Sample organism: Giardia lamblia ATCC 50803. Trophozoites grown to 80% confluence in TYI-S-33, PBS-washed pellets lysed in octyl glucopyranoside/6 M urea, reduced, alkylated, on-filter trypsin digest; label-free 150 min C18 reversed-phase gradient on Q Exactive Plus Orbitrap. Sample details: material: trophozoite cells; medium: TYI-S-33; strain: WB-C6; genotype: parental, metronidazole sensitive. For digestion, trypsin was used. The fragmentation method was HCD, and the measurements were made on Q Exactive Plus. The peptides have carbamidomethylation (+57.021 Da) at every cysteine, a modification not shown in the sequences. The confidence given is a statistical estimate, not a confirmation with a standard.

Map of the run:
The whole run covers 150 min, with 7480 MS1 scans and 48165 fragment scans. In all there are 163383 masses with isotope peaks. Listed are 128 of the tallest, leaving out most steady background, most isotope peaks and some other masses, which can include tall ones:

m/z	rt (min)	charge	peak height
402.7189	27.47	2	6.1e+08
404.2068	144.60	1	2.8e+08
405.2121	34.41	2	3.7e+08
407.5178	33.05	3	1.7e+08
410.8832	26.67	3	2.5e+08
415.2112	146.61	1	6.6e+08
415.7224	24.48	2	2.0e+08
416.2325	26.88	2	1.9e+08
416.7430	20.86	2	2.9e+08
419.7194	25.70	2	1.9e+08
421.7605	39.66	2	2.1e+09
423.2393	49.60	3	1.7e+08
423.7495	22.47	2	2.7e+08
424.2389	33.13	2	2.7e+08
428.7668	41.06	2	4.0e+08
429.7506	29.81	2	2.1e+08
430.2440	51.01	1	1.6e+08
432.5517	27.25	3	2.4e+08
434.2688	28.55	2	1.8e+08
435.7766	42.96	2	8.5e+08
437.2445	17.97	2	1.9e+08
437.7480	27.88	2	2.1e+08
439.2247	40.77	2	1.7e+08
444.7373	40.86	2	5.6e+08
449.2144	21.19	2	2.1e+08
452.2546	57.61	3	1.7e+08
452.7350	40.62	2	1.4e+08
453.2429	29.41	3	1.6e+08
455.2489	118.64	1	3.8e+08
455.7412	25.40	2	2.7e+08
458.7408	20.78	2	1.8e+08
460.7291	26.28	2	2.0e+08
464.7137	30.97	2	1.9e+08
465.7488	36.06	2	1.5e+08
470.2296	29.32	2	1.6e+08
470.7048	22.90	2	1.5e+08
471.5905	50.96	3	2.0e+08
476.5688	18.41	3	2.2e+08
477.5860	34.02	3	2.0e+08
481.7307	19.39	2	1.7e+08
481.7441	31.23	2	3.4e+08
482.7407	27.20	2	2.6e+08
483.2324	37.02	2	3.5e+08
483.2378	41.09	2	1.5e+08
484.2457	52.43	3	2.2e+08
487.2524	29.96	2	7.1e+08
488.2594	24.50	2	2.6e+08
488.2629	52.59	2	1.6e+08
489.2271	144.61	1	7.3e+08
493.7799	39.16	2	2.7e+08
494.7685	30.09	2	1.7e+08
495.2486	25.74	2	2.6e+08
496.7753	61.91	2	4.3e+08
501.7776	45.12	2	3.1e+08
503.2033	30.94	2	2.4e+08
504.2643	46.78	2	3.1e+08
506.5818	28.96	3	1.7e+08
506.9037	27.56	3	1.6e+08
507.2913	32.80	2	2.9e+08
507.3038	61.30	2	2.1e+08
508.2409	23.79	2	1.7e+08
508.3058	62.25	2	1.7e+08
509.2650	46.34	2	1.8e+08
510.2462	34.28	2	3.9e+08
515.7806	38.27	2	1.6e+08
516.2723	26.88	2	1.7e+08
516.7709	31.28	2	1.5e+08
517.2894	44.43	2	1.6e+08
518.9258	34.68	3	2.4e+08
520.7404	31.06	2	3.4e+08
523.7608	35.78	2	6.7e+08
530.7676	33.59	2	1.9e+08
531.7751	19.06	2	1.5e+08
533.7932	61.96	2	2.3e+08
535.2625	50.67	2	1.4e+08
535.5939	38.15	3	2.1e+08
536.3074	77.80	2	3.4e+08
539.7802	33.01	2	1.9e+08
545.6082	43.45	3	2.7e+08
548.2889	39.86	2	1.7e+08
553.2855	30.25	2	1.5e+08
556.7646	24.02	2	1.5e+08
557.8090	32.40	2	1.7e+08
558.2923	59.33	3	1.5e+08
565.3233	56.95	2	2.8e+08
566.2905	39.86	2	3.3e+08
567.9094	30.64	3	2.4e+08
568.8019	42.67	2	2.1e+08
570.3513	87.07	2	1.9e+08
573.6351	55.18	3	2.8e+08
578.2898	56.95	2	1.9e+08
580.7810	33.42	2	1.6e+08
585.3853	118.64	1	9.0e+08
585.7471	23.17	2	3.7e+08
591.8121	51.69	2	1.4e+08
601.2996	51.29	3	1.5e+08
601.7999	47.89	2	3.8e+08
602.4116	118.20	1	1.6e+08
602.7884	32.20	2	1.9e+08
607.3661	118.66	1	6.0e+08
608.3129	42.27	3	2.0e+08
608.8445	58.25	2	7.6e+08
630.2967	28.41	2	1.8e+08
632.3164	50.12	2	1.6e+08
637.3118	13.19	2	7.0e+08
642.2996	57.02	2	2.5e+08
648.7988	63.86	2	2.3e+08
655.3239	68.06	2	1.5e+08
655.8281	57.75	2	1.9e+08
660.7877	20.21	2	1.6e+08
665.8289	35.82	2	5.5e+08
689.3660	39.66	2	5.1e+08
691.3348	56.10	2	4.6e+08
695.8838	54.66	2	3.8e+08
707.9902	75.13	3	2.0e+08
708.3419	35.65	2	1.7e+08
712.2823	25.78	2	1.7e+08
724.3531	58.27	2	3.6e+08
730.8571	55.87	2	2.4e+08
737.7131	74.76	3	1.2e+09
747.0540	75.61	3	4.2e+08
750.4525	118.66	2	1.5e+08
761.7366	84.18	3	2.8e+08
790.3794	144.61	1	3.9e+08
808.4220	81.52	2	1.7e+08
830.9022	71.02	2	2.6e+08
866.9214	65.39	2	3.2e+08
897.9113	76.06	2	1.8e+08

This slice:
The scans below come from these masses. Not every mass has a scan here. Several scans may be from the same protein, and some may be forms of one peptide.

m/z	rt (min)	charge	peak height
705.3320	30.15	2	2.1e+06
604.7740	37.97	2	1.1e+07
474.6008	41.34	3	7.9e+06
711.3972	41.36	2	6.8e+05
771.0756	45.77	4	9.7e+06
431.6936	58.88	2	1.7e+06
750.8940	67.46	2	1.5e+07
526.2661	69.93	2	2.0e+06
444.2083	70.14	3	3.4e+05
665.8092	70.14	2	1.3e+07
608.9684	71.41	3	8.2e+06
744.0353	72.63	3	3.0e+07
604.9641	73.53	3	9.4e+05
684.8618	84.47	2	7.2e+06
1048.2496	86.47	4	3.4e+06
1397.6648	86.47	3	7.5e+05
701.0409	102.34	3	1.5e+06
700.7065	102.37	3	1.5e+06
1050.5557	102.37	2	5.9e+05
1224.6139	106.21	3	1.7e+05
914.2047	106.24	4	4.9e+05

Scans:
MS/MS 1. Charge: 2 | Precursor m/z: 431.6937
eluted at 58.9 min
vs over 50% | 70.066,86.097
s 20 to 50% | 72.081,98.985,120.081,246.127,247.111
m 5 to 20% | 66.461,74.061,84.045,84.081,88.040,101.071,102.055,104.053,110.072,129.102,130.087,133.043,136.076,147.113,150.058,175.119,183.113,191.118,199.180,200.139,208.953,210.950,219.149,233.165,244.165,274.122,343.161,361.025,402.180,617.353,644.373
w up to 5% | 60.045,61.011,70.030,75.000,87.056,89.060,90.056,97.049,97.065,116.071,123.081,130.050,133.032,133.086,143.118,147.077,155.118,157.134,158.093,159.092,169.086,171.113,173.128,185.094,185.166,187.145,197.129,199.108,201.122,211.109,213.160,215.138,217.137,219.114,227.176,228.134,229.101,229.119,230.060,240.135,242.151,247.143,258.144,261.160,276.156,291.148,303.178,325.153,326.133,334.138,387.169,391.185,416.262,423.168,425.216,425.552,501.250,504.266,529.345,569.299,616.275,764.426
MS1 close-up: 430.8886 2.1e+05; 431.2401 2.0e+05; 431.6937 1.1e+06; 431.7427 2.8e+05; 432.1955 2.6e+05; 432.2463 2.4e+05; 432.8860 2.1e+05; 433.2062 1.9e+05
Peaks accounted for:
mz,ion
150.06,y1
247.11,y2
274.12,b2
402.18,b3
501.25,b4
616.28,b5
229.10,y2-H2O
133.04,a1
246.13,a2
200.14,QV-CO internal
228.13,QV internal
242.15,LQ internal
343.16,QVD internal
70.07,P immonium
72.08,V immonium
84.05,Q-NH3 immonium
86.10,L/I immonium
88.04,D immonium
101.07,Q immonium
104.05,M immonium
Candidate: CLQVDPM
Certainty: very low, 30%
Protein: Kinase, NEK (GL50803_0011390, A8BH18), if the peptide is right

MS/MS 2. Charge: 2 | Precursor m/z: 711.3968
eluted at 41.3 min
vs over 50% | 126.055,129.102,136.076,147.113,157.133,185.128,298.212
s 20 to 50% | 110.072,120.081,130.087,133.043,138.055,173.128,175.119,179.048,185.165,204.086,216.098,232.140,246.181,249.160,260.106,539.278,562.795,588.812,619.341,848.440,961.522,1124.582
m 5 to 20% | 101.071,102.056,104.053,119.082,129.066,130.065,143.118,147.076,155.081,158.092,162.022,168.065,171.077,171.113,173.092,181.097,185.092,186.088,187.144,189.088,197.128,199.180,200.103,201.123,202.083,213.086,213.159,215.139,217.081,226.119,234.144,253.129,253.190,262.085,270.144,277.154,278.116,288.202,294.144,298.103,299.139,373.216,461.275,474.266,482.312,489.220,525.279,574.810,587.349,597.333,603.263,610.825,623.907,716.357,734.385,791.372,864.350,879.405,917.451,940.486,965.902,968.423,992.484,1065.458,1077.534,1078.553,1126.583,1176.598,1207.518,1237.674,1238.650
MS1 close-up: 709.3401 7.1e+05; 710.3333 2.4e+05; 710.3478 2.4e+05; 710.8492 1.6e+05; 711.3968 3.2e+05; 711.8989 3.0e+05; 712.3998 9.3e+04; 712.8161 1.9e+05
Peaks accounted for:
mz,ion
147.11,y1
246.18,y2
482.31,y4
597.33,y5
734.39,y6
848.44,y7
961.52,y8
1124.58,y9
562.80,y9++
1237.67,y10
619.34,y10++
185.13,b2
298.21,b3
461.28,b4
940.49,b8
1077.53,b9
539.28,b9++
588.81,b10++
129.10,y1-H2O
130.09,y1-NH3
610.83,y10-NH3++
157.13,a2
249.16,LY-CO internal
277.15,LY internal
489.22,HDHV internal
110.07,H immonium
136.08,Y immonium
Candidate: ALLYLNHDHVVK
Certainty: high, 99%
Protein: Kinase, NEK (GL50803_0011390, A8BH18)

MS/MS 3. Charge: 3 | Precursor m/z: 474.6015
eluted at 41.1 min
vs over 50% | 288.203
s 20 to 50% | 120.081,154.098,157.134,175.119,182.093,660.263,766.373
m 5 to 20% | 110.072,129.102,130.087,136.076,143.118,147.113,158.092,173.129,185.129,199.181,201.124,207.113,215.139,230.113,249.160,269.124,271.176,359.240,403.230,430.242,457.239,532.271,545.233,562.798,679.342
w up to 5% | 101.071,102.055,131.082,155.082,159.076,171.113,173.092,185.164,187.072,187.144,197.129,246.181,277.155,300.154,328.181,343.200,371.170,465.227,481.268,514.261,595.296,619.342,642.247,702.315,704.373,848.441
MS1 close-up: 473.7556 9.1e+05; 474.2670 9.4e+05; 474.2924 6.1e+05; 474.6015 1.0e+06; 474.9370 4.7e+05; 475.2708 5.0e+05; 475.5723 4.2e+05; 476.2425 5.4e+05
The same neutral mass as scan 2, at another charge and at about the same time. The peaks in common include that scan's b2, y1, y2, y7, y9++ and y10++.
Peaks accounted for:
mz,ion
147.11,y1
246.18,y2
173.13,y3++
848.44,y7
481.27,y8++
562.80,y9++
619.34,y10++
185.13,b2
129.10,y1-H2O
130.09,y1-NH3
157.13,a2
110.07,H immonium
136.08,Y immonium
Candidate: ALLYLNHDHVVK
Certainty: high, 99%
Protein: Kinase, NEK (GL50803_0011390, A8BH18)

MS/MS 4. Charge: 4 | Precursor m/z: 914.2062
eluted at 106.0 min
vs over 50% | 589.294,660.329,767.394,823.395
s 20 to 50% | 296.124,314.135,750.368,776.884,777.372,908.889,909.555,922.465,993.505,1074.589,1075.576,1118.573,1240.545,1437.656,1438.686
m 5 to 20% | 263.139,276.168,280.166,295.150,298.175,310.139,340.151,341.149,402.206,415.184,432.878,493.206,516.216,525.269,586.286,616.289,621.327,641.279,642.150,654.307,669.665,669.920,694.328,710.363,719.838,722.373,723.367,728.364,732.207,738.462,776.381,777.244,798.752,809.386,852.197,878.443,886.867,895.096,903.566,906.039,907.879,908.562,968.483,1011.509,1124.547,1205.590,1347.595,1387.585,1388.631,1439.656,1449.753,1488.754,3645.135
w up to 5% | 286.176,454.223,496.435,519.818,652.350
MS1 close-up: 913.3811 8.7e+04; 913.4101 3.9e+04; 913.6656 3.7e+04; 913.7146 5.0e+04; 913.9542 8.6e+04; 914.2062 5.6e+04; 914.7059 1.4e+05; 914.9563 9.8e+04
Peaks accounted for:
mz,ion
276.17,y2
589.29,y5
295.15,y5++
660.33,y6
823.40,y7
922.47,y8
993.51,y9
1124.55,y10
1437.66,y13
525.27,b5
654.31,b6
767.39,b7
1074.59,b10
1488.75,b14
750.37,b7-NH3
263.14,VY internal
280.17,PTV-H2O internal
296.12,PTD-H2O internal
298.18,PTV internal
314.14,PTD internal
415.18,PTDT internal
516.22,PSEMA internal
621.33,PPLPTD internal
Candidate: APENLELPPLPTDTPTVSTLEPSEMAVYAPSETR at M+1
Certainty: fairly high, 90%
Protein: Kinase, NEK (GL50803_0011390, A8BH18)

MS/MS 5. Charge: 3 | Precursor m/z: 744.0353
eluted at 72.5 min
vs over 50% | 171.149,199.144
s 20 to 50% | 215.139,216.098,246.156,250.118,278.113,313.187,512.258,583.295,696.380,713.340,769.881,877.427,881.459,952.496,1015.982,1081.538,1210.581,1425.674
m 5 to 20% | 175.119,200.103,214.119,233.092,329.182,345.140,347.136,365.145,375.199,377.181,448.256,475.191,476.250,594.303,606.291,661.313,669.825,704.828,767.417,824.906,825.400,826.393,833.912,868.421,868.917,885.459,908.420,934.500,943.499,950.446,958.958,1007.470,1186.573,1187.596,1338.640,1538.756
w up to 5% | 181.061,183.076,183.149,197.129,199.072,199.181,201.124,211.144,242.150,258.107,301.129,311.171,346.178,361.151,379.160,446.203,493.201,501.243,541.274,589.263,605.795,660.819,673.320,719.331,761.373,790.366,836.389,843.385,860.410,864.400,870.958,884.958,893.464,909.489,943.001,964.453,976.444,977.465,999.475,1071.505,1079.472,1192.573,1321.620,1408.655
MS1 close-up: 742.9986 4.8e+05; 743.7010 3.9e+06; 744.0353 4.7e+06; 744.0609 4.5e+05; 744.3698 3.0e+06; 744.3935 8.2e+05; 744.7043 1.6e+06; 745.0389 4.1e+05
Peaks accounted for:
mz,ion
175.12,y1
246.16,y2
375.20,y3
512.26,y4
583.30,y5
696.38,y6
767.42,y7
881.46,y8
952.50,y9
1081.54,y10
541.27,y10++
1210.58,y11
605.80,y11++
1338.64,y12
669.83,y12++
1425.67,y13
713.34,y13++
1538.76,y14
769.88,y14++
833.91,y15++
877.43,y16++
958.96,y17++
1015.98,y18++
199.14,b2
313.19,b3
476.25,b4
1192.57,y11-H2O
1321.62,y12-NH3
660.82,y12-H2O++
661.31,y12-NH3++
1408.66,y13-NH3
704.83,y13-NH3++
761.37,y14-NH3++
824.91,y15-H2O++
825.40,y15-NH3++
868.42,y16-H2O++
868.92,y16-NH3++
950.45,y17-NH3++
1007.47,y18-NH3++
171.15,a2
448.26,a4
201.12,LS internal
214.12,VN internal
216.10,SQ internal
242.15,QL internal
250.12,NY-CO internal
258.11,QE internal
278.11,NY internal
311.17,SQL-H2O internal
329.18,SQL internal
345.14,SQE internal
347.14,NYS-H2O internal
361.15,YSQ-H2O internal
365.15,NYS internal
377.18,VNY internal
379.16,YSQ internal
493.20,NYSQ internal
606.29,y11++ iso1
Candidate: VVNYSQLSQEEANALAHEAR at M+1
Certainty: high, 99%
Protein: Kinase, NEK (GL50803_0011390, A8BH18)

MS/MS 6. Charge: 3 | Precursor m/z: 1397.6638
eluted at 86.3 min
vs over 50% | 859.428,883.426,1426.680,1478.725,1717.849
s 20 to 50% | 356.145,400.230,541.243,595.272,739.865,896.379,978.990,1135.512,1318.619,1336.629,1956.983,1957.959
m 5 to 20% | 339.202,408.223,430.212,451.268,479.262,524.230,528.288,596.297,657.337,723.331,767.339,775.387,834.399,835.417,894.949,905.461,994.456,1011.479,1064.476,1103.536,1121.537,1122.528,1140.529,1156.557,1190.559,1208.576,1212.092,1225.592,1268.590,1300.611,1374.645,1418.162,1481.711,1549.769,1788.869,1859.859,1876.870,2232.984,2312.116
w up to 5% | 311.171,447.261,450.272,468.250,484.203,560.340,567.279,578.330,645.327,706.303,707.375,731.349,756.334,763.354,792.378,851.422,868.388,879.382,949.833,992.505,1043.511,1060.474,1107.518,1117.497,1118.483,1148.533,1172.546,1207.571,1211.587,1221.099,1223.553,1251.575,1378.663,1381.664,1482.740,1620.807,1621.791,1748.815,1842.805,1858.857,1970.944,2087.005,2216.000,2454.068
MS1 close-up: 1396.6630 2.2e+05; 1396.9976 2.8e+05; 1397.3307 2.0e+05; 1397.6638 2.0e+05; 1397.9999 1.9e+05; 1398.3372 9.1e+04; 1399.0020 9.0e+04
Peaks accounted for:
mz,ion
400.23,y3
528.29,y4
657.34,y5
883.43,y7
1011.48,y8
1140.53,y9
1268.59,y10
1381.66,y11
1478.73,y12
739.87,y12++
1549.77,y13
775.39,y13++
1620.81,y14
1717.85,y15
859.43,y15++
1788.87,y16
894.95,y16++
1956.98,y18
978.99,y18++
1043.51,y19++
2312.12,y21
1156.56,y21++
1426.68,y26++
447.26,b4
560.34,b5
905.46,b8
992.51,b9
1121.54,b10
1208.58,b11
1336.63,b12
1748.82,b16
1876.87,b17
994.46,y8-NH3
1122.53,y9-H2O
1251.58,y10-NH3
731.35,y12-NH3++
1211.59,y22-H2O++
1212.09,y22-NH3++
1418.16,y26-NH3++
1481.71,y27-H2O++
1103.54,b10-H2O
1190.56,b11-H2O
1318.62,b12-H2O
1858.86,b17-H2O
1859.86,b17-NH3
2454.07,b23-NH3
311.17,AAPA internal
339.20,PIQ internal
356.15,PEE internal
408.22,PAAPA internal
450.27,PAAPI internal
479.26,PAAPAA internal
484.20,QPEE internal
541.24,PPSMQ internal
578.33,PAAPIQ internal
595.27,PEEPAA internal
Candidate: YLLGLSEESESQPPSMQPEEPAAPAAPIQEQPEEQPQR at M+3
Certainty: high, 99%
Protein: Kinase, NEK (GL50803_0011390, A8BH18)

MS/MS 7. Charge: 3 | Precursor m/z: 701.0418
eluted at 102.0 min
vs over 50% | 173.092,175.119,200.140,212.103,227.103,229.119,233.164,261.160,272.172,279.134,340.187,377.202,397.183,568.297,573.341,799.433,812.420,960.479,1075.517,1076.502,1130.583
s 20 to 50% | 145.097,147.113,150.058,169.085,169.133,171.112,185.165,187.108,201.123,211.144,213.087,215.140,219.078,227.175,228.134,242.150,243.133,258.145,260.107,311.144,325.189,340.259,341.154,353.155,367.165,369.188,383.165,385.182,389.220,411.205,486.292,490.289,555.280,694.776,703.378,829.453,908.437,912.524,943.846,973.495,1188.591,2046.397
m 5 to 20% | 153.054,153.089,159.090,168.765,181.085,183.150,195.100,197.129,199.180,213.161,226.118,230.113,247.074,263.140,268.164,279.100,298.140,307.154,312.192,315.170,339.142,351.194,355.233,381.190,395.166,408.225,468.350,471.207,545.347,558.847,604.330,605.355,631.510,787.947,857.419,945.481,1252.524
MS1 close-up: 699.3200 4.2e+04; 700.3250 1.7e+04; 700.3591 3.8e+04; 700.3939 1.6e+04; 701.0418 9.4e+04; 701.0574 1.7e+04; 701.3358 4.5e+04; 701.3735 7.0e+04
Peaks accounted for:
mz,ion
147.11,y1
377.20,y3
490.29,y4
604.33,y5
351.19,y6++
829.45,y7
960.48,y8
1075.52,y9
1188.59,y10
261.16,b2
573.34,b5
799.43,b7
912.52,b8
258.15,y2-H2O
812.42,y7-NH3
233.16,a2
545.35,a5
298.14,APE internal
325.19,PNI internal
340.19,PEI internal
389.22,FLQ internal
555.28,PNITE internal
568.30,PEILD internal
Candidate: LFLQAPEILDMQPNITEK at M+1
Certainty: high, 99%
Protein: Kinase, NEK (GL50803_0011390, A8BH18)

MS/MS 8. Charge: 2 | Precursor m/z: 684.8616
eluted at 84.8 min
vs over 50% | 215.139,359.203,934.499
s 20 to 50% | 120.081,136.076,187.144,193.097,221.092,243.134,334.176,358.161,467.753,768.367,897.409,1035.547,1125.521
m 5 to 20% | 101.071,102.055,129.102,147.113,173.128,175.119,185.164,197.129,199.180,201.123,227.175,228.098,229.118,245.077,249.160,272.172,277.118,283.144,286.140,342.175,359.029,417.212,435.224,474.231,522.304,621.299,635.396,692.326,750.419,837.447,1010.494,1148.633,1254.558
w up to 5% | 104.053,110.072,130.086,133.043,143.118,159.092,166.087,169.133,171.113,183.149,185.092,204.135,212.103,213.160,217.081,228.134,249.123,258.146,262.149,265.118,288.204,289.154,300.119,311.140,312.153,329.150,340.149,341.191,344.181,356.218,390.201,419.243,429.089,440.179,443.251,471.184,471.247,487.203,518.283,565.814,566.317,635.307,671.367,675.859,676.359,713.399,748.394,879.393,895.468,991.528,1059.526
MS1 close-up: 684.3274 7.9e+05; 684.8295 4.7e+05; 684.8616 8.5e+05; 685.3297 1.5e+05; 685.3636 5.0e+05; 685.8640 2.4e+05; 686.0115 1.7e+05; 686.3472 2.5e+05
Peaks accounted for:
mz,ion
175.12,y1
262.15,y2
522.30,y4
750.42,y6
837.45,y7
934.50,y8
467.75,y8++
1035.55,y9
1148.63,y10
221.09,b2
334.18,b3
435.22,b4
565.81,y10-H2O++
417.21,b4-H2O
193.10,a2
675.86,prec-H2O++
286.14,TPS internal
300.12,PSD internal
120.08,F immonium
136.08,Y immonium
566.32,y10-H2O++ iso1
676.36,prec-H2O++ iso1
Candidate: GYLTPSDIFISR
Certainty: high, 99%
Protein: Kinase, NEK (GL50803_0011390, A8BH18)

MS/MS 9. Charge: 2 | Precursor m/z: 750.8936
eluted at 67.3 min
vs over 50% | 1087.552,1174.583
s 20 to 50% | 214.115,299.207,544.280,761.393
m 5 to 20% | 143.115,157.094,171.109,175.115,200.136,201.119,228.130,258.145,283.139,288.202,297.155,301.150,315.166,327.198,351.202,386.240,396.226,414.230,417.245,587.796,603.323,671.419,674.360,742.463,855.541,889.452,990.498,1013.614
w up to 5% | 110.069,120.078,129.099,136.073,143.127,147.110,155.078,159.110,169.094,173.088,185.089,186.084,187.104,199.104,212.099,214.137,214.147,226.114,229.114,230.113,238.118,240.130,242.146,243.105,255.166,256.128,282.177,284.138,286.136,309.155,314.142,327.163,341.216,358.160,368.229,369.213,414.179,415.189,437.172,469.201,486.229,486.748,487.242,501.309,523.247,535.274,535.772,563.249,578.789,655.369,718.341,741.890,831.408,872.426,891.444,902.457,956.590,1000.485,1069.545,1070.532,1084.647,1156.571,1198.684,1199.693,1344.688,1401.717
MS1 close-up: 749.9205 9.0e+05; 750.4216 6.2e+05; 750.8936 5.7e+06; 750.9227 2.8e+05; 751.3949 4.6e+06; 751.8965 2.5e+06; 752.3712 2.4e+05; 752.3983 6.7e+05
Peaks accounted for:
mz,ion
288.20,y2
417.25,y3
603.32,y4
674.36,y5
761.39,y6
889.45,y7
990.50,y8
1087.55,y9
544.28,y9++
1174.58,y10
587.80,y10++
1344.69,y12
1401.72,y13
327.20,b4
414.23,b5
872.43,y7-NH3
486.75,y8-H2O++
487.24,y8-NH3++
1069.55,y9-H2O
1070.53,y9-NH3
535.27,y9-H2O++
1156.57,y10-H2O
578.79,y10-H2O++
396.23,b5-H2O
299.21,a4
386.24,a5
741.89,prec-H2O++
230.11,TQ internal
258.15,GIS internal
315.17,GGIS internal
535.77,y9-H2O++ iso1
Candidate: VGGISPTQSAWEIR
Certainty: high, 99%
Protein: Kinase, NEK (GL50803_0011390, A8BH18)
Apparently also in the isolation window: ATQNAGTIAGLNVLR, 2+, precursor 749.92. Ions: b3 301.15, b5 486.23, y6 671.42, y8 855.54, y9 956.59, y10 1013.61, y11 1084.65, y12 1198.68

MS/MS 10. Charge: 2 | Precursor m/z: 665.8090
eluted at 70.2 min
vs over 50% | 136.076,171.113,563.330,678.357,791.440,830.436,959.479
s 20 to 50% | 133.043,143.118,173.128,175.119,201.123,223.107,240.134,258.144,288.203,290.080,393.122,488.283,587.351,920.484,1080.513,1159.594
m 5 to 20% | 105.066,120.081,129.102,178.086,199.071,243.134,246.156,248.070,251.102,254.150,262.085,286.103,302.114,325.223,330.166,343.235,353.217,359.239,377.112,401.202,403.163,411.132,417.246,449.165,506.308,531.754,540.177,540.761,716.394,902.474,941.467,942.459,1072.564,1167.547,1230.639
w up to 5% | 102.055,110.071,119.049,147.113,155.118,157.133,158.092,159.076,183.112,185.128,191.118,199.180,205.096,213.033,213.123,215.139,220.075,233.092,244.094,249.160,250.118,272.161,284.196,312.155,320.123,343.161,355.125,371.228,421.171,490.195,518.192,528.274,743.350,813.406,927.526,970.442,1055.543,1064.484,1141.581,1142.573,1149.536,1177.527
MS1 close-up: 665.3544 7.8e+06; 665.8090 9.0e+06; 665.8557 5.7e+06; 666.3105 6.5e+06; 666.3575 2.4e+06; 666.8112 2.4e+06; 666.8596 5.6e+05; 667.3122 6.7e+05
Peaks accounted for:
mz,ion
175.12,y1
246.16,y2
359.24,y3
506.31,y4
563.33,y5
678.36,y6
791.44,y7
920.48,y8
1080.51,y9
540.76,y9++
1167.55,y10
251.10,b2
411.13,b3
540.18,b4
158.09,y1-NH3
902.47,y8-H2O
531.75,y9-H2O++
1149.54,y10-H2O
233.09,b2-H2O
393.12,b3-H2O
223.11,a2
157.13,IA-CO internal
185.13,IA internal
205.10,GF internal
215.14,EL-CO internal
220.08,SC-CO internal
243.13,EL internal
248.07,SC internal
262.09,CE-CO internal
290.08,CE internal
320.12,DGF internal
377.11,SCE internal
403.16,CEL internal
490.20,SCEL internal
518.19,CELD internal
102.06,E immonium
120.08,F immonium
133.04,C(cam) immonium
136.08,Y immonium
Candidate: YSCELDGFIAR
Certainty: high, 99%
Protein: Kinase, NEK (GL50803_0011390, A8BH18)
Apparently also in the isolation window: VASLENEVAELR, 2+, precursor 665.35. Ions: b2 171.11, b3 258.14, y2 288.20, b4 371.23, y3 417.25, y4 488.28, y5 587.35, y6 716.39, y7 830.44, y8 959.48, y9 1072.56, y10 1159.59, y11 1230.64

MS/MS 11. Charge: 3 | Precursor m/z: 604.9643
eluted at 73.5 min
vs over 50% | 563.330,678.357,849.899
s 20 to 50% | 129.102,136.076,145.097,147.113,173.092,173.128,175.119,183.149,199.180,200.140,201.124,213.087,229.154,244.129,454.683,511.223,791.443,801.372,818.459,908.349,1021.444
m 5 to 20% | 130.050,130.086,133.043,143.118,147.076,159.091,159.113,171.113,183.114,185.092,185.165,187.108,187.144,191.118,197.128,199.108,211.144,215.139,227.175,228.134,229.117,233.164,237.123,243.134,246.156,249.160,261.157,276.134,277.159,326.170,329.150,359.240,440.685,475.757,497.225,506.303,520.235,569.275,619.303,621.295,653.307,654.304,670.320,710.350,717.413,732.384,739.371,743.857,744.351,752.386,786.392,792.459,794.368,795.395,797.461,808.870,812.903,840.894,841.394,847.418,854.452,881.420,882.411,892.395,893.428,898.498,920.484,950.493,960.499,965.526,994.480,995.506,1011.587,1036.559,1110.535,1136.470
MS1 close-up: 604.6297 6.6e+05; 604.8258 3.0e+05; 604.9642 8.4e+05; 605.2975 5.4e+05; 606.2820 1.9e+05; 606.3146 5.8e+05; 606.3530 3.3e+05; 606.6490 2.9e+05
Peaks accounted for:
mz,ion
175.12,y1
246.16,y2
359.24,y3
506.30,y4
563.33,y5
678.36,y6
791.44,y7
920.48,y8
743.86,y12++
801.37,y13++
849.90,y14++
211.14,b2
326.17,b3
892.40,b7
1021.44,b8
511.22,b8++
840.89,y14-H2O++
841.39,y14-NH3++
183.15,a2
133.04,C(cam) immonium
136.08,Y immonium
Candidate: LPDRYSCELDGFIAR at M+1
Certainty: high, 99%
Protein: Kinase, NEK (GL50803_0011390, A8BH18)

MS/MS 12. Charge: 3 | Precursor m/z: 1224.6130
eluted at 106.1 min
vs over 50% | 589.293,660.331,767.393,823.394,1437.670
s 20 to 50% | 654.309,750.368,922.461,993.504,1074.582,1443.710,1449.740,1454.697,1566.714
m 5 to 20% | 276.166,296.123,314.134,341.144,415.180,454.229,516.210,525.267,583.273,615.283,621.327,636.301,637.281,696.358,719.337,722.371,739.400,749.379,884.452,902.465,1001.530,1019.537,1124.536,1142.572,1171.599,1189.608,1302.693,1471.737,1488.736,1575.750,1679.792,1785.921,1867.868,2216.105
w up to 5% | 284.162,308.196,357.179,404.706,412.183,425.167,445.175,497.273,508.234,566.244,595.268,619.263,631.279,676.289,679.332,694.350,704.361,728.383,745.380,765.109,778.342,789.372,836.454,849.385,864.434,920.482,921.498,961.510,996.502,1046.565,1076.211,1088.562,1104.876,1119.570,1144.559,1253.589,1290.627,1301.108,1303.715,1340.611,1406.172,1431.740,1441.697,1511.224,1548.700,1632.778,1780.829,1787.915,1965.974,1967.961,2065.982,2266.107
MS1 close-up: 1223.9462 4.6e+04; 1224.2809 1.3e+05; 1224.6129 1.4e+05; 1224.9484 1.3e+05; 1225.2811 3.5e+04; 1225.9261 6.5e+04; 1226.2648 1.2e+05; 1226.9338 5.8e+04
Peaks accounted for:
mz,ion
276.17,y2
589.29,y5
660.33,y6
823.39,y7
922.46,y8
993.50,y9
1124.54,y10
1253.59,y11
1340.61,y12
1437.67,y13
719.34,y13++
1566.71,y14
1679.79,y15
1780.83,y16
1867.87,y17
412.18,b4
525.27,b5
654.31,b6
767.39,b7
1074.58,b10
1548.70,y14-H2O
508.23,b5-NH3
636.30,b6-H2O
637.28,b6-NH3
749.38,b7-H2O
750.37,b7-NH3
1471.74,b14-NH3
497.27,a5
739.40,a7
296.12,PTD-H2O internal
308.20,LPP internal
314.13,PTD internal
341.14,PEN internal
357.18,ENL internal
415.18,PTDT internal
445.18,PSEM internal
454.23,PENL internal
516.21,PSEMA internal
583.27,PENLE internal
615.28,PSEMAV internal
621.33,PPLPTD internal
696.36,PENLEL internal
Candidate: APENLELPPLPTDTP[Oxidation]TVSTLEPSEMAVYAPSETR at M+3
Certainty: fairly high, 85%
Protein: Kinase, NEK (GL50803_0011390, A8BH18)

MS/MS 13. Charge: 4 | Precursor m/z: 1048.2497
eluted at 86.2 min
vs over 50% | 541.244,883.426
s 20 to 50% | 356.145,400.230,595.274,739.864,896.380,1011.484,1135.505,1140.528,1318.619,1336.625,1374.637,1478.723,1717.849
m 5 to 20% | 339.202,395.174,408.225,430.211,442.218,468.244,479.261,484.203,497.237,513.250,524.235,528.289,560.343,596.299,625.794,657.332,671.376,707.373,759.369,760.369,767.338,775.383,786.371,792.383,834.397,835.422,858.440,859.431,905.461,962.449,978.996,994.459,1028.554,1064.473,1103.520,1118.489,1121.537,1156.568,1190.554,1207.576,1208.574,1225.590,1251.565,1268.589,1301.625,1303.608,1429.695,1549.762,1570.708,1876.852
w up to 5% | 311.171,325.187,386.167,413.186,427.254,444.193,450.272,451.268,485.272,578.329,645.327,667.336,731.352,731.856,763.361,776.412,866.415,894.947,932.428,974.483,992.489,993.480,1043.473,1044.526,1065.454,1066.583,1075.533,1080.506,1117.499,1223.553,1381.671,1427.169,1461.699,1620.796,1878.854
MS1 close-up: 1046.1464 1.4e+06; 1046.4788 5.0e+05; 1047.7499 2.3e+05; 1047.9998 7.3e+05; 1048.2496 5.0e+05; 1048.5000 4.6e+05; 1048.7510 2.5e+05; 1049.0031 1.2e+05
Peaks accounted for:
mz,ion
400.23,y3
528.29,y4
657.33,y5
786.37,y6
883.43,y7
442.22,y7++
1011.48,y8
1140.53,y9
1268.59,y10
1381.67,y11
1478.72,y12
739.86,y12++
1549.76,y13
775.38,y13++
1620.80,y14
1717.85,y15
859.43,y15++
894.95,y16++
979.00,y18++
1156.57,y21++
560.34,b5
776.41,b7
905.46,b8
992.49,b9
1121.54,b10
1208.57,b11
1336.63,b12
1876.85,b17
993.48,y8-H2O
994.46,y8-NH3
497.24,y8-H2O++
1251.57,y10-NH3
625.79,y10-H2O++
1461.70,y12-NH3
731.35,y12-NH3++
974.48,b9-H2O
1103.52,b10-H2O
1190.55,b11-H2O
1318.62,b12-H2O
311.17,AAPA internal
339.20,PIQ internal
356.15,PEE internal
386.17,QEQ internal
408.23,PAAPA internal
413.19,PPSM internal
444.19,PSMQ internal
450.27,PAAPI internal
468.24,PIQE internal
479.26,PAAPAA internal
484.20,QPEE internal
524.24,PEEPA internal
541.24,PPSMQ internal
578.33,PAAPIQ internal
595.27,PEEPAA internal
596.30,PIQEQ internal
731.86,y12-NH3++ iso1
Candidate: YLLGLSEESESQPPSMQPEEPAAPAAPIQEQPEEQPQR at M+2
Certainty: high, 99%
Protein: Kinase, NEK (GL50803_0011390, A8BH18)

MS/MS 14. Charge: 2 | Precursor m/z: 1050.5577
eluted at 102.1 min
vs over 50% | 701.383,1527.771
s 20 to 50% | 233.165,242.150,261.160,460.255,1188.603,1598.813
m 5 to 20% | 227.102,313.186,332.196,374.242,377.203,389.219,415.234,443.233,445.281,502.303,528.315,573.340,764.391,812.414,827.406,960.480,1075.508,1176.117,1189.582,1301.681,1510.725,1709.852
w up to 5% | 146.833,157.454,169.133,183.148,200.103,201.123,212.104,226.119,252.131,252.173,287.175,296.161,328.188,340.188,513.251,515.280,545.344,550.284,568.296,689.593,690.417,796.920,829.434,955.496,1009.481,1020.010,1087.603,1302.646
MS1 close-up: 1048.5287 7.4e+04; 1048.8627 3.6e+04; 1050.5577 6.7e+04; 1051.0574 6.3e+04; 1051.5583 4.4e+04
Peaks accounted for:
mz,ion
377.20,y3
701.38,y6
829.43,y7
960.48,y8
1075.51,y9
1188.60,y10
1301.68,y11
1527.77,y13
764.39,y13++
1598.81,y14
261.16,b2
374.24,b3
502.30,b4
573.34,b5
812.41,y7-NH3
1709.85,y15-NH3
233.17,a2
545.34,a5
200.10,QA internal
212.10,PN internal
226.12,QP internal
227.10,PE internal
242.15,LQ internal
313.19,LQA internal
340.19,PEI internal
389.22,FLQ internal
460.26,FLQA internal
568.30,PEILD internal
Candidate: LFLQAPEILDMQPNITEK
Certainty: high, 99%
Protein: Kinase, NEK (GL50803_0011390, A8BH18)

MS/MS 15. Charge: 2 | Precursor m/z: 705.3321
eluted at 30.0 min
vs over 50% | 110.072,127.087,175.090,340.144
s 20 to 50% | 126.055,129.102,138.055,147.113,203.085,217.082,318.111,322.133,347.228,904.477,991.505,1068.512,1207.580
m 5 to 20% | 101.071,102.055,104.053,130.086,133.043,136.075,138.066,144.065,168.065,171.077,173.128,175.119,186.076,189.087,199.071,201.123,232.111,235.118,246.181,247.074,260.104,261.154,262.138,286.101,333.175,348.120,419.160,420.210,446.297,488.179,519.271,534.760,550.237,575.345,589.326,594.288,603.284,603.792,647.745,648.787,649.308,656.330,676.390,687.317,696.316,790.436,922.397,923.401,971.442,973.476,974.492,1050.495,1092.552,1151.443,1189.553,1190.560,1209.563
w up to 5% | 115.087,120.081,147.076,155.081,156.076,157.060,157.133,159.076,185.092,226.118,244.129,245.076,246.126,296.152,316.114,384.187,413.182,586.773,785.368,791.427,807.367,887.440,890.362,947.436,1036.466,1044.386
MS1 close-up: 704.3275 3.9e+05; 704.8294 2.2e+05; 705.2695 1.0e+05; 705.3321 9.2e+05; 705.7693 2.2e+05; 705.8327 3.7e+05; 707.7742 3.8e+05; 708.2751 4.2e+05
Peaks accounted for:
mz,ion
147.11,y1
246.18,y2
347.23,y3
446.30,y4
575.35,y5
676.39,y6
790.44,y7
904.48,y8
991.51,y9
1092.55,y10
1207.58,y11
203.09,b2
318.11,b3
419.16,b4
129.10,y1-H2O
130.09,y1-NH3
887.44,y8-NH3
1190.56,y11-NH3
488.18,b5-H2O
175.09,a2
348.12,MDT internal
102.06,E immonium
104.05,M immonium
Candidate: AMDTSNNTEVTVK
Certainty: high, 99%
Protein: Kinase, NEK (GL50803_0011390, A8BH18)

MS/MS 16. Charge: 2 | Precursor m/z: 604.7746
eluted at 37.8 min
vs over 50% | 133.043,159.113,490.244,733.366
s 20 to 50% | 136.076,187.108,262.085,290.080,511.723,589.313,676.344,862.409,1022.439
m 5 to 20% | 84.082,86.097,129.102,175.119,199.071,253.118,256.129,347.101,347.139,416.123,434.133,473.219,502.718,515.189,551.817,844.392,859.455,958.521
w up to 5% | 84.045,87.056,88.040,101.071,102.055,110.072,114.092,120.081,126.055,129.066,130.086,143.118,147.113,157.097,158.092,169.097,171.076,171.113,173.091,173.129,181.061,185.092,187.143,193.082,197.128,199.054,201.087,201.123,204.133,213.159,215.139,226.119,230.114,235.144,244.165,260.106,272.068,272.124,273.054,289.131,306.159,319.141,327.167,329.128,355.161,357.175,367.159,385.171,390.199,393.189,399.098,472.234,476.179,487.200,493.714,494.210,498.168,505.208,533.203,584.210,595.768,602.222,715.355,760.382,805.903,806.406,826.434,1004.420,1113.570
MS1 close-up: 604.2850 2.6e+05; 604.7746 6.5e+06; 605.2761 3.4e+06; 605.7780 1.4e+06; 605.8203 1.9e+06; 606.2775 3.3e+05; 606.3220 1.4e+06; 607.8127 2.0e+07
Peaks accounted for:
mz,ion
175.12,y1
306.16,y2
393.19,y3
490.24,y4
589.31,y5
676.34,y6
733.37,y7
862.41,y8
1022.44,y9
511.72,y9++
187.11,b2
347.14,b3
476.18,b4
533.20,b5
158.09,y1-NH3
289.13,y2-NH3
472.23,y4-H2O
473.22,y4-NH3
715.36,y7-H2O
844.39,y8-H2O
1004.42,y9-H2O
502.72,y9-H2O++
169.10,b2-H2O
329.13,b3-H2O
515.19,b5-H2O
602.22,b6-H2O
159.11,a2
319.14,a3
505.21,a5
595.77,prec-H2O++
157.10,PS-CO internal
185.09,PS internal
197.13,VP internal
260.11,VC internal
262.09,CE-CO internal
272.07,CE-H2O internal
290.08,CE internal
347.10,CEG internal
434.13,CEGS internal
84.05,E-H2O immonium
102.06,E immonium
133.04,C(cam) immonium
Candidate: SVCEGSVPSMR
Certainty: high, 99%
Protein: Kinase, NEK (GL50803_0011390, A8BH18)

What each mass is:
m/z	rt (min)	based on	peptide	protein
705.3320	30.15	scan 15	AMDTSNNTEVTVK	Kinase, NEK (A8BH18)
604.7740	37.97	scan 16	SVCEGSVPSMR	Kinase, NEK (A8BH18)
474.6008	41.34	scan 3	ALLYLNHDHVVK	Kinase, NEK (A8BH18)
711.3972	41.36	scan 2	ALLYLNHDHVVK	Kinase, NEK (A8BH18)
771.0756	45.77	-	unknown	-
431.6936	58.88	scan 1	CLQVDPM (only a guess)	Kinase, NEK (A8BH18), if the peptide is right
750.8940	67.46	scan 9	VGGISPTQSAWEIR	Kinase, NEK (A8BH18)
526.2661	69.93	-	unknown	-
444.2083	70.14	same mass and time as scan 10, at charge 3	YSCELDGFIAR	Kinase, NEK (A8BH18)
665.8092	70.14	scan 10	YSCELDGFIAR	Kinase, NEK (A8BH18)
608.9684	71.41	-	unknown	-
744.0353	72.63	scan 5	VVNYSQLSQEEANALAHEAR at M+1	Kinase, NEK (A8BH18)
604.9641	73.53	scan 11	LPDRYSCELDGFIAR at M+1	Kinase, NEK (A8BH18)
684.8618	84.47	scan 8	GYLTPSDIFISR	Kinase, NEK (A8BH18)
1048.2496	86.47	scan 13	YLLGLSEESESQPPSMQPEEPAAPAAPIQEQPEEQPQR at M+2	Kinase, NEK (A8BH18)
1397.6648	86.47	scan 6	YLLGLSEESESQPPSMQPEEPAAPAAPIQEQPEEQPQR at M+3	Kinase, NEK (A8BH18)
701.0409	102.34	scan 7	LFLQAPEILDMQPNITEK at M+1	Kinase, NEK (A8BH18)
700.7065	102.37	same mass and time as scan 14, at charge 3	LFLQAPEILDMQPNITEK	Kinase, NEK (A8BH18)
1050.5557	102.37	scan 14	LFLQAPEILDMQPNITEK	Kinase, NEK (A8BH18)
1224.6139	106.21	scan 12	APENLELPPLPTDTP[Oxidation]TVSTLEPSEMAVYAPSETR at M+3	Kinase, NEK (A8BH18)
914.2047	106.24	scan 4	APENLELPPLPTDTPTVSTLEPSEMAVYAPSETR at M+1	Kinase, NEK (A8BH18)

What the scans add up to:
- Scans 2, 3, 4, 5, 6, 7, 8, 9, 10, 11, 12, 13, 14, 15 and 16: 11 peptides of Kinase, NEK (GL50803_0011390, A8BH18). These scans cover residues 27-71, 152-163, 169-182, 191-208, 248-262, 289-337 and 359-392 of its 777 residues. Scan 1 may belong here too.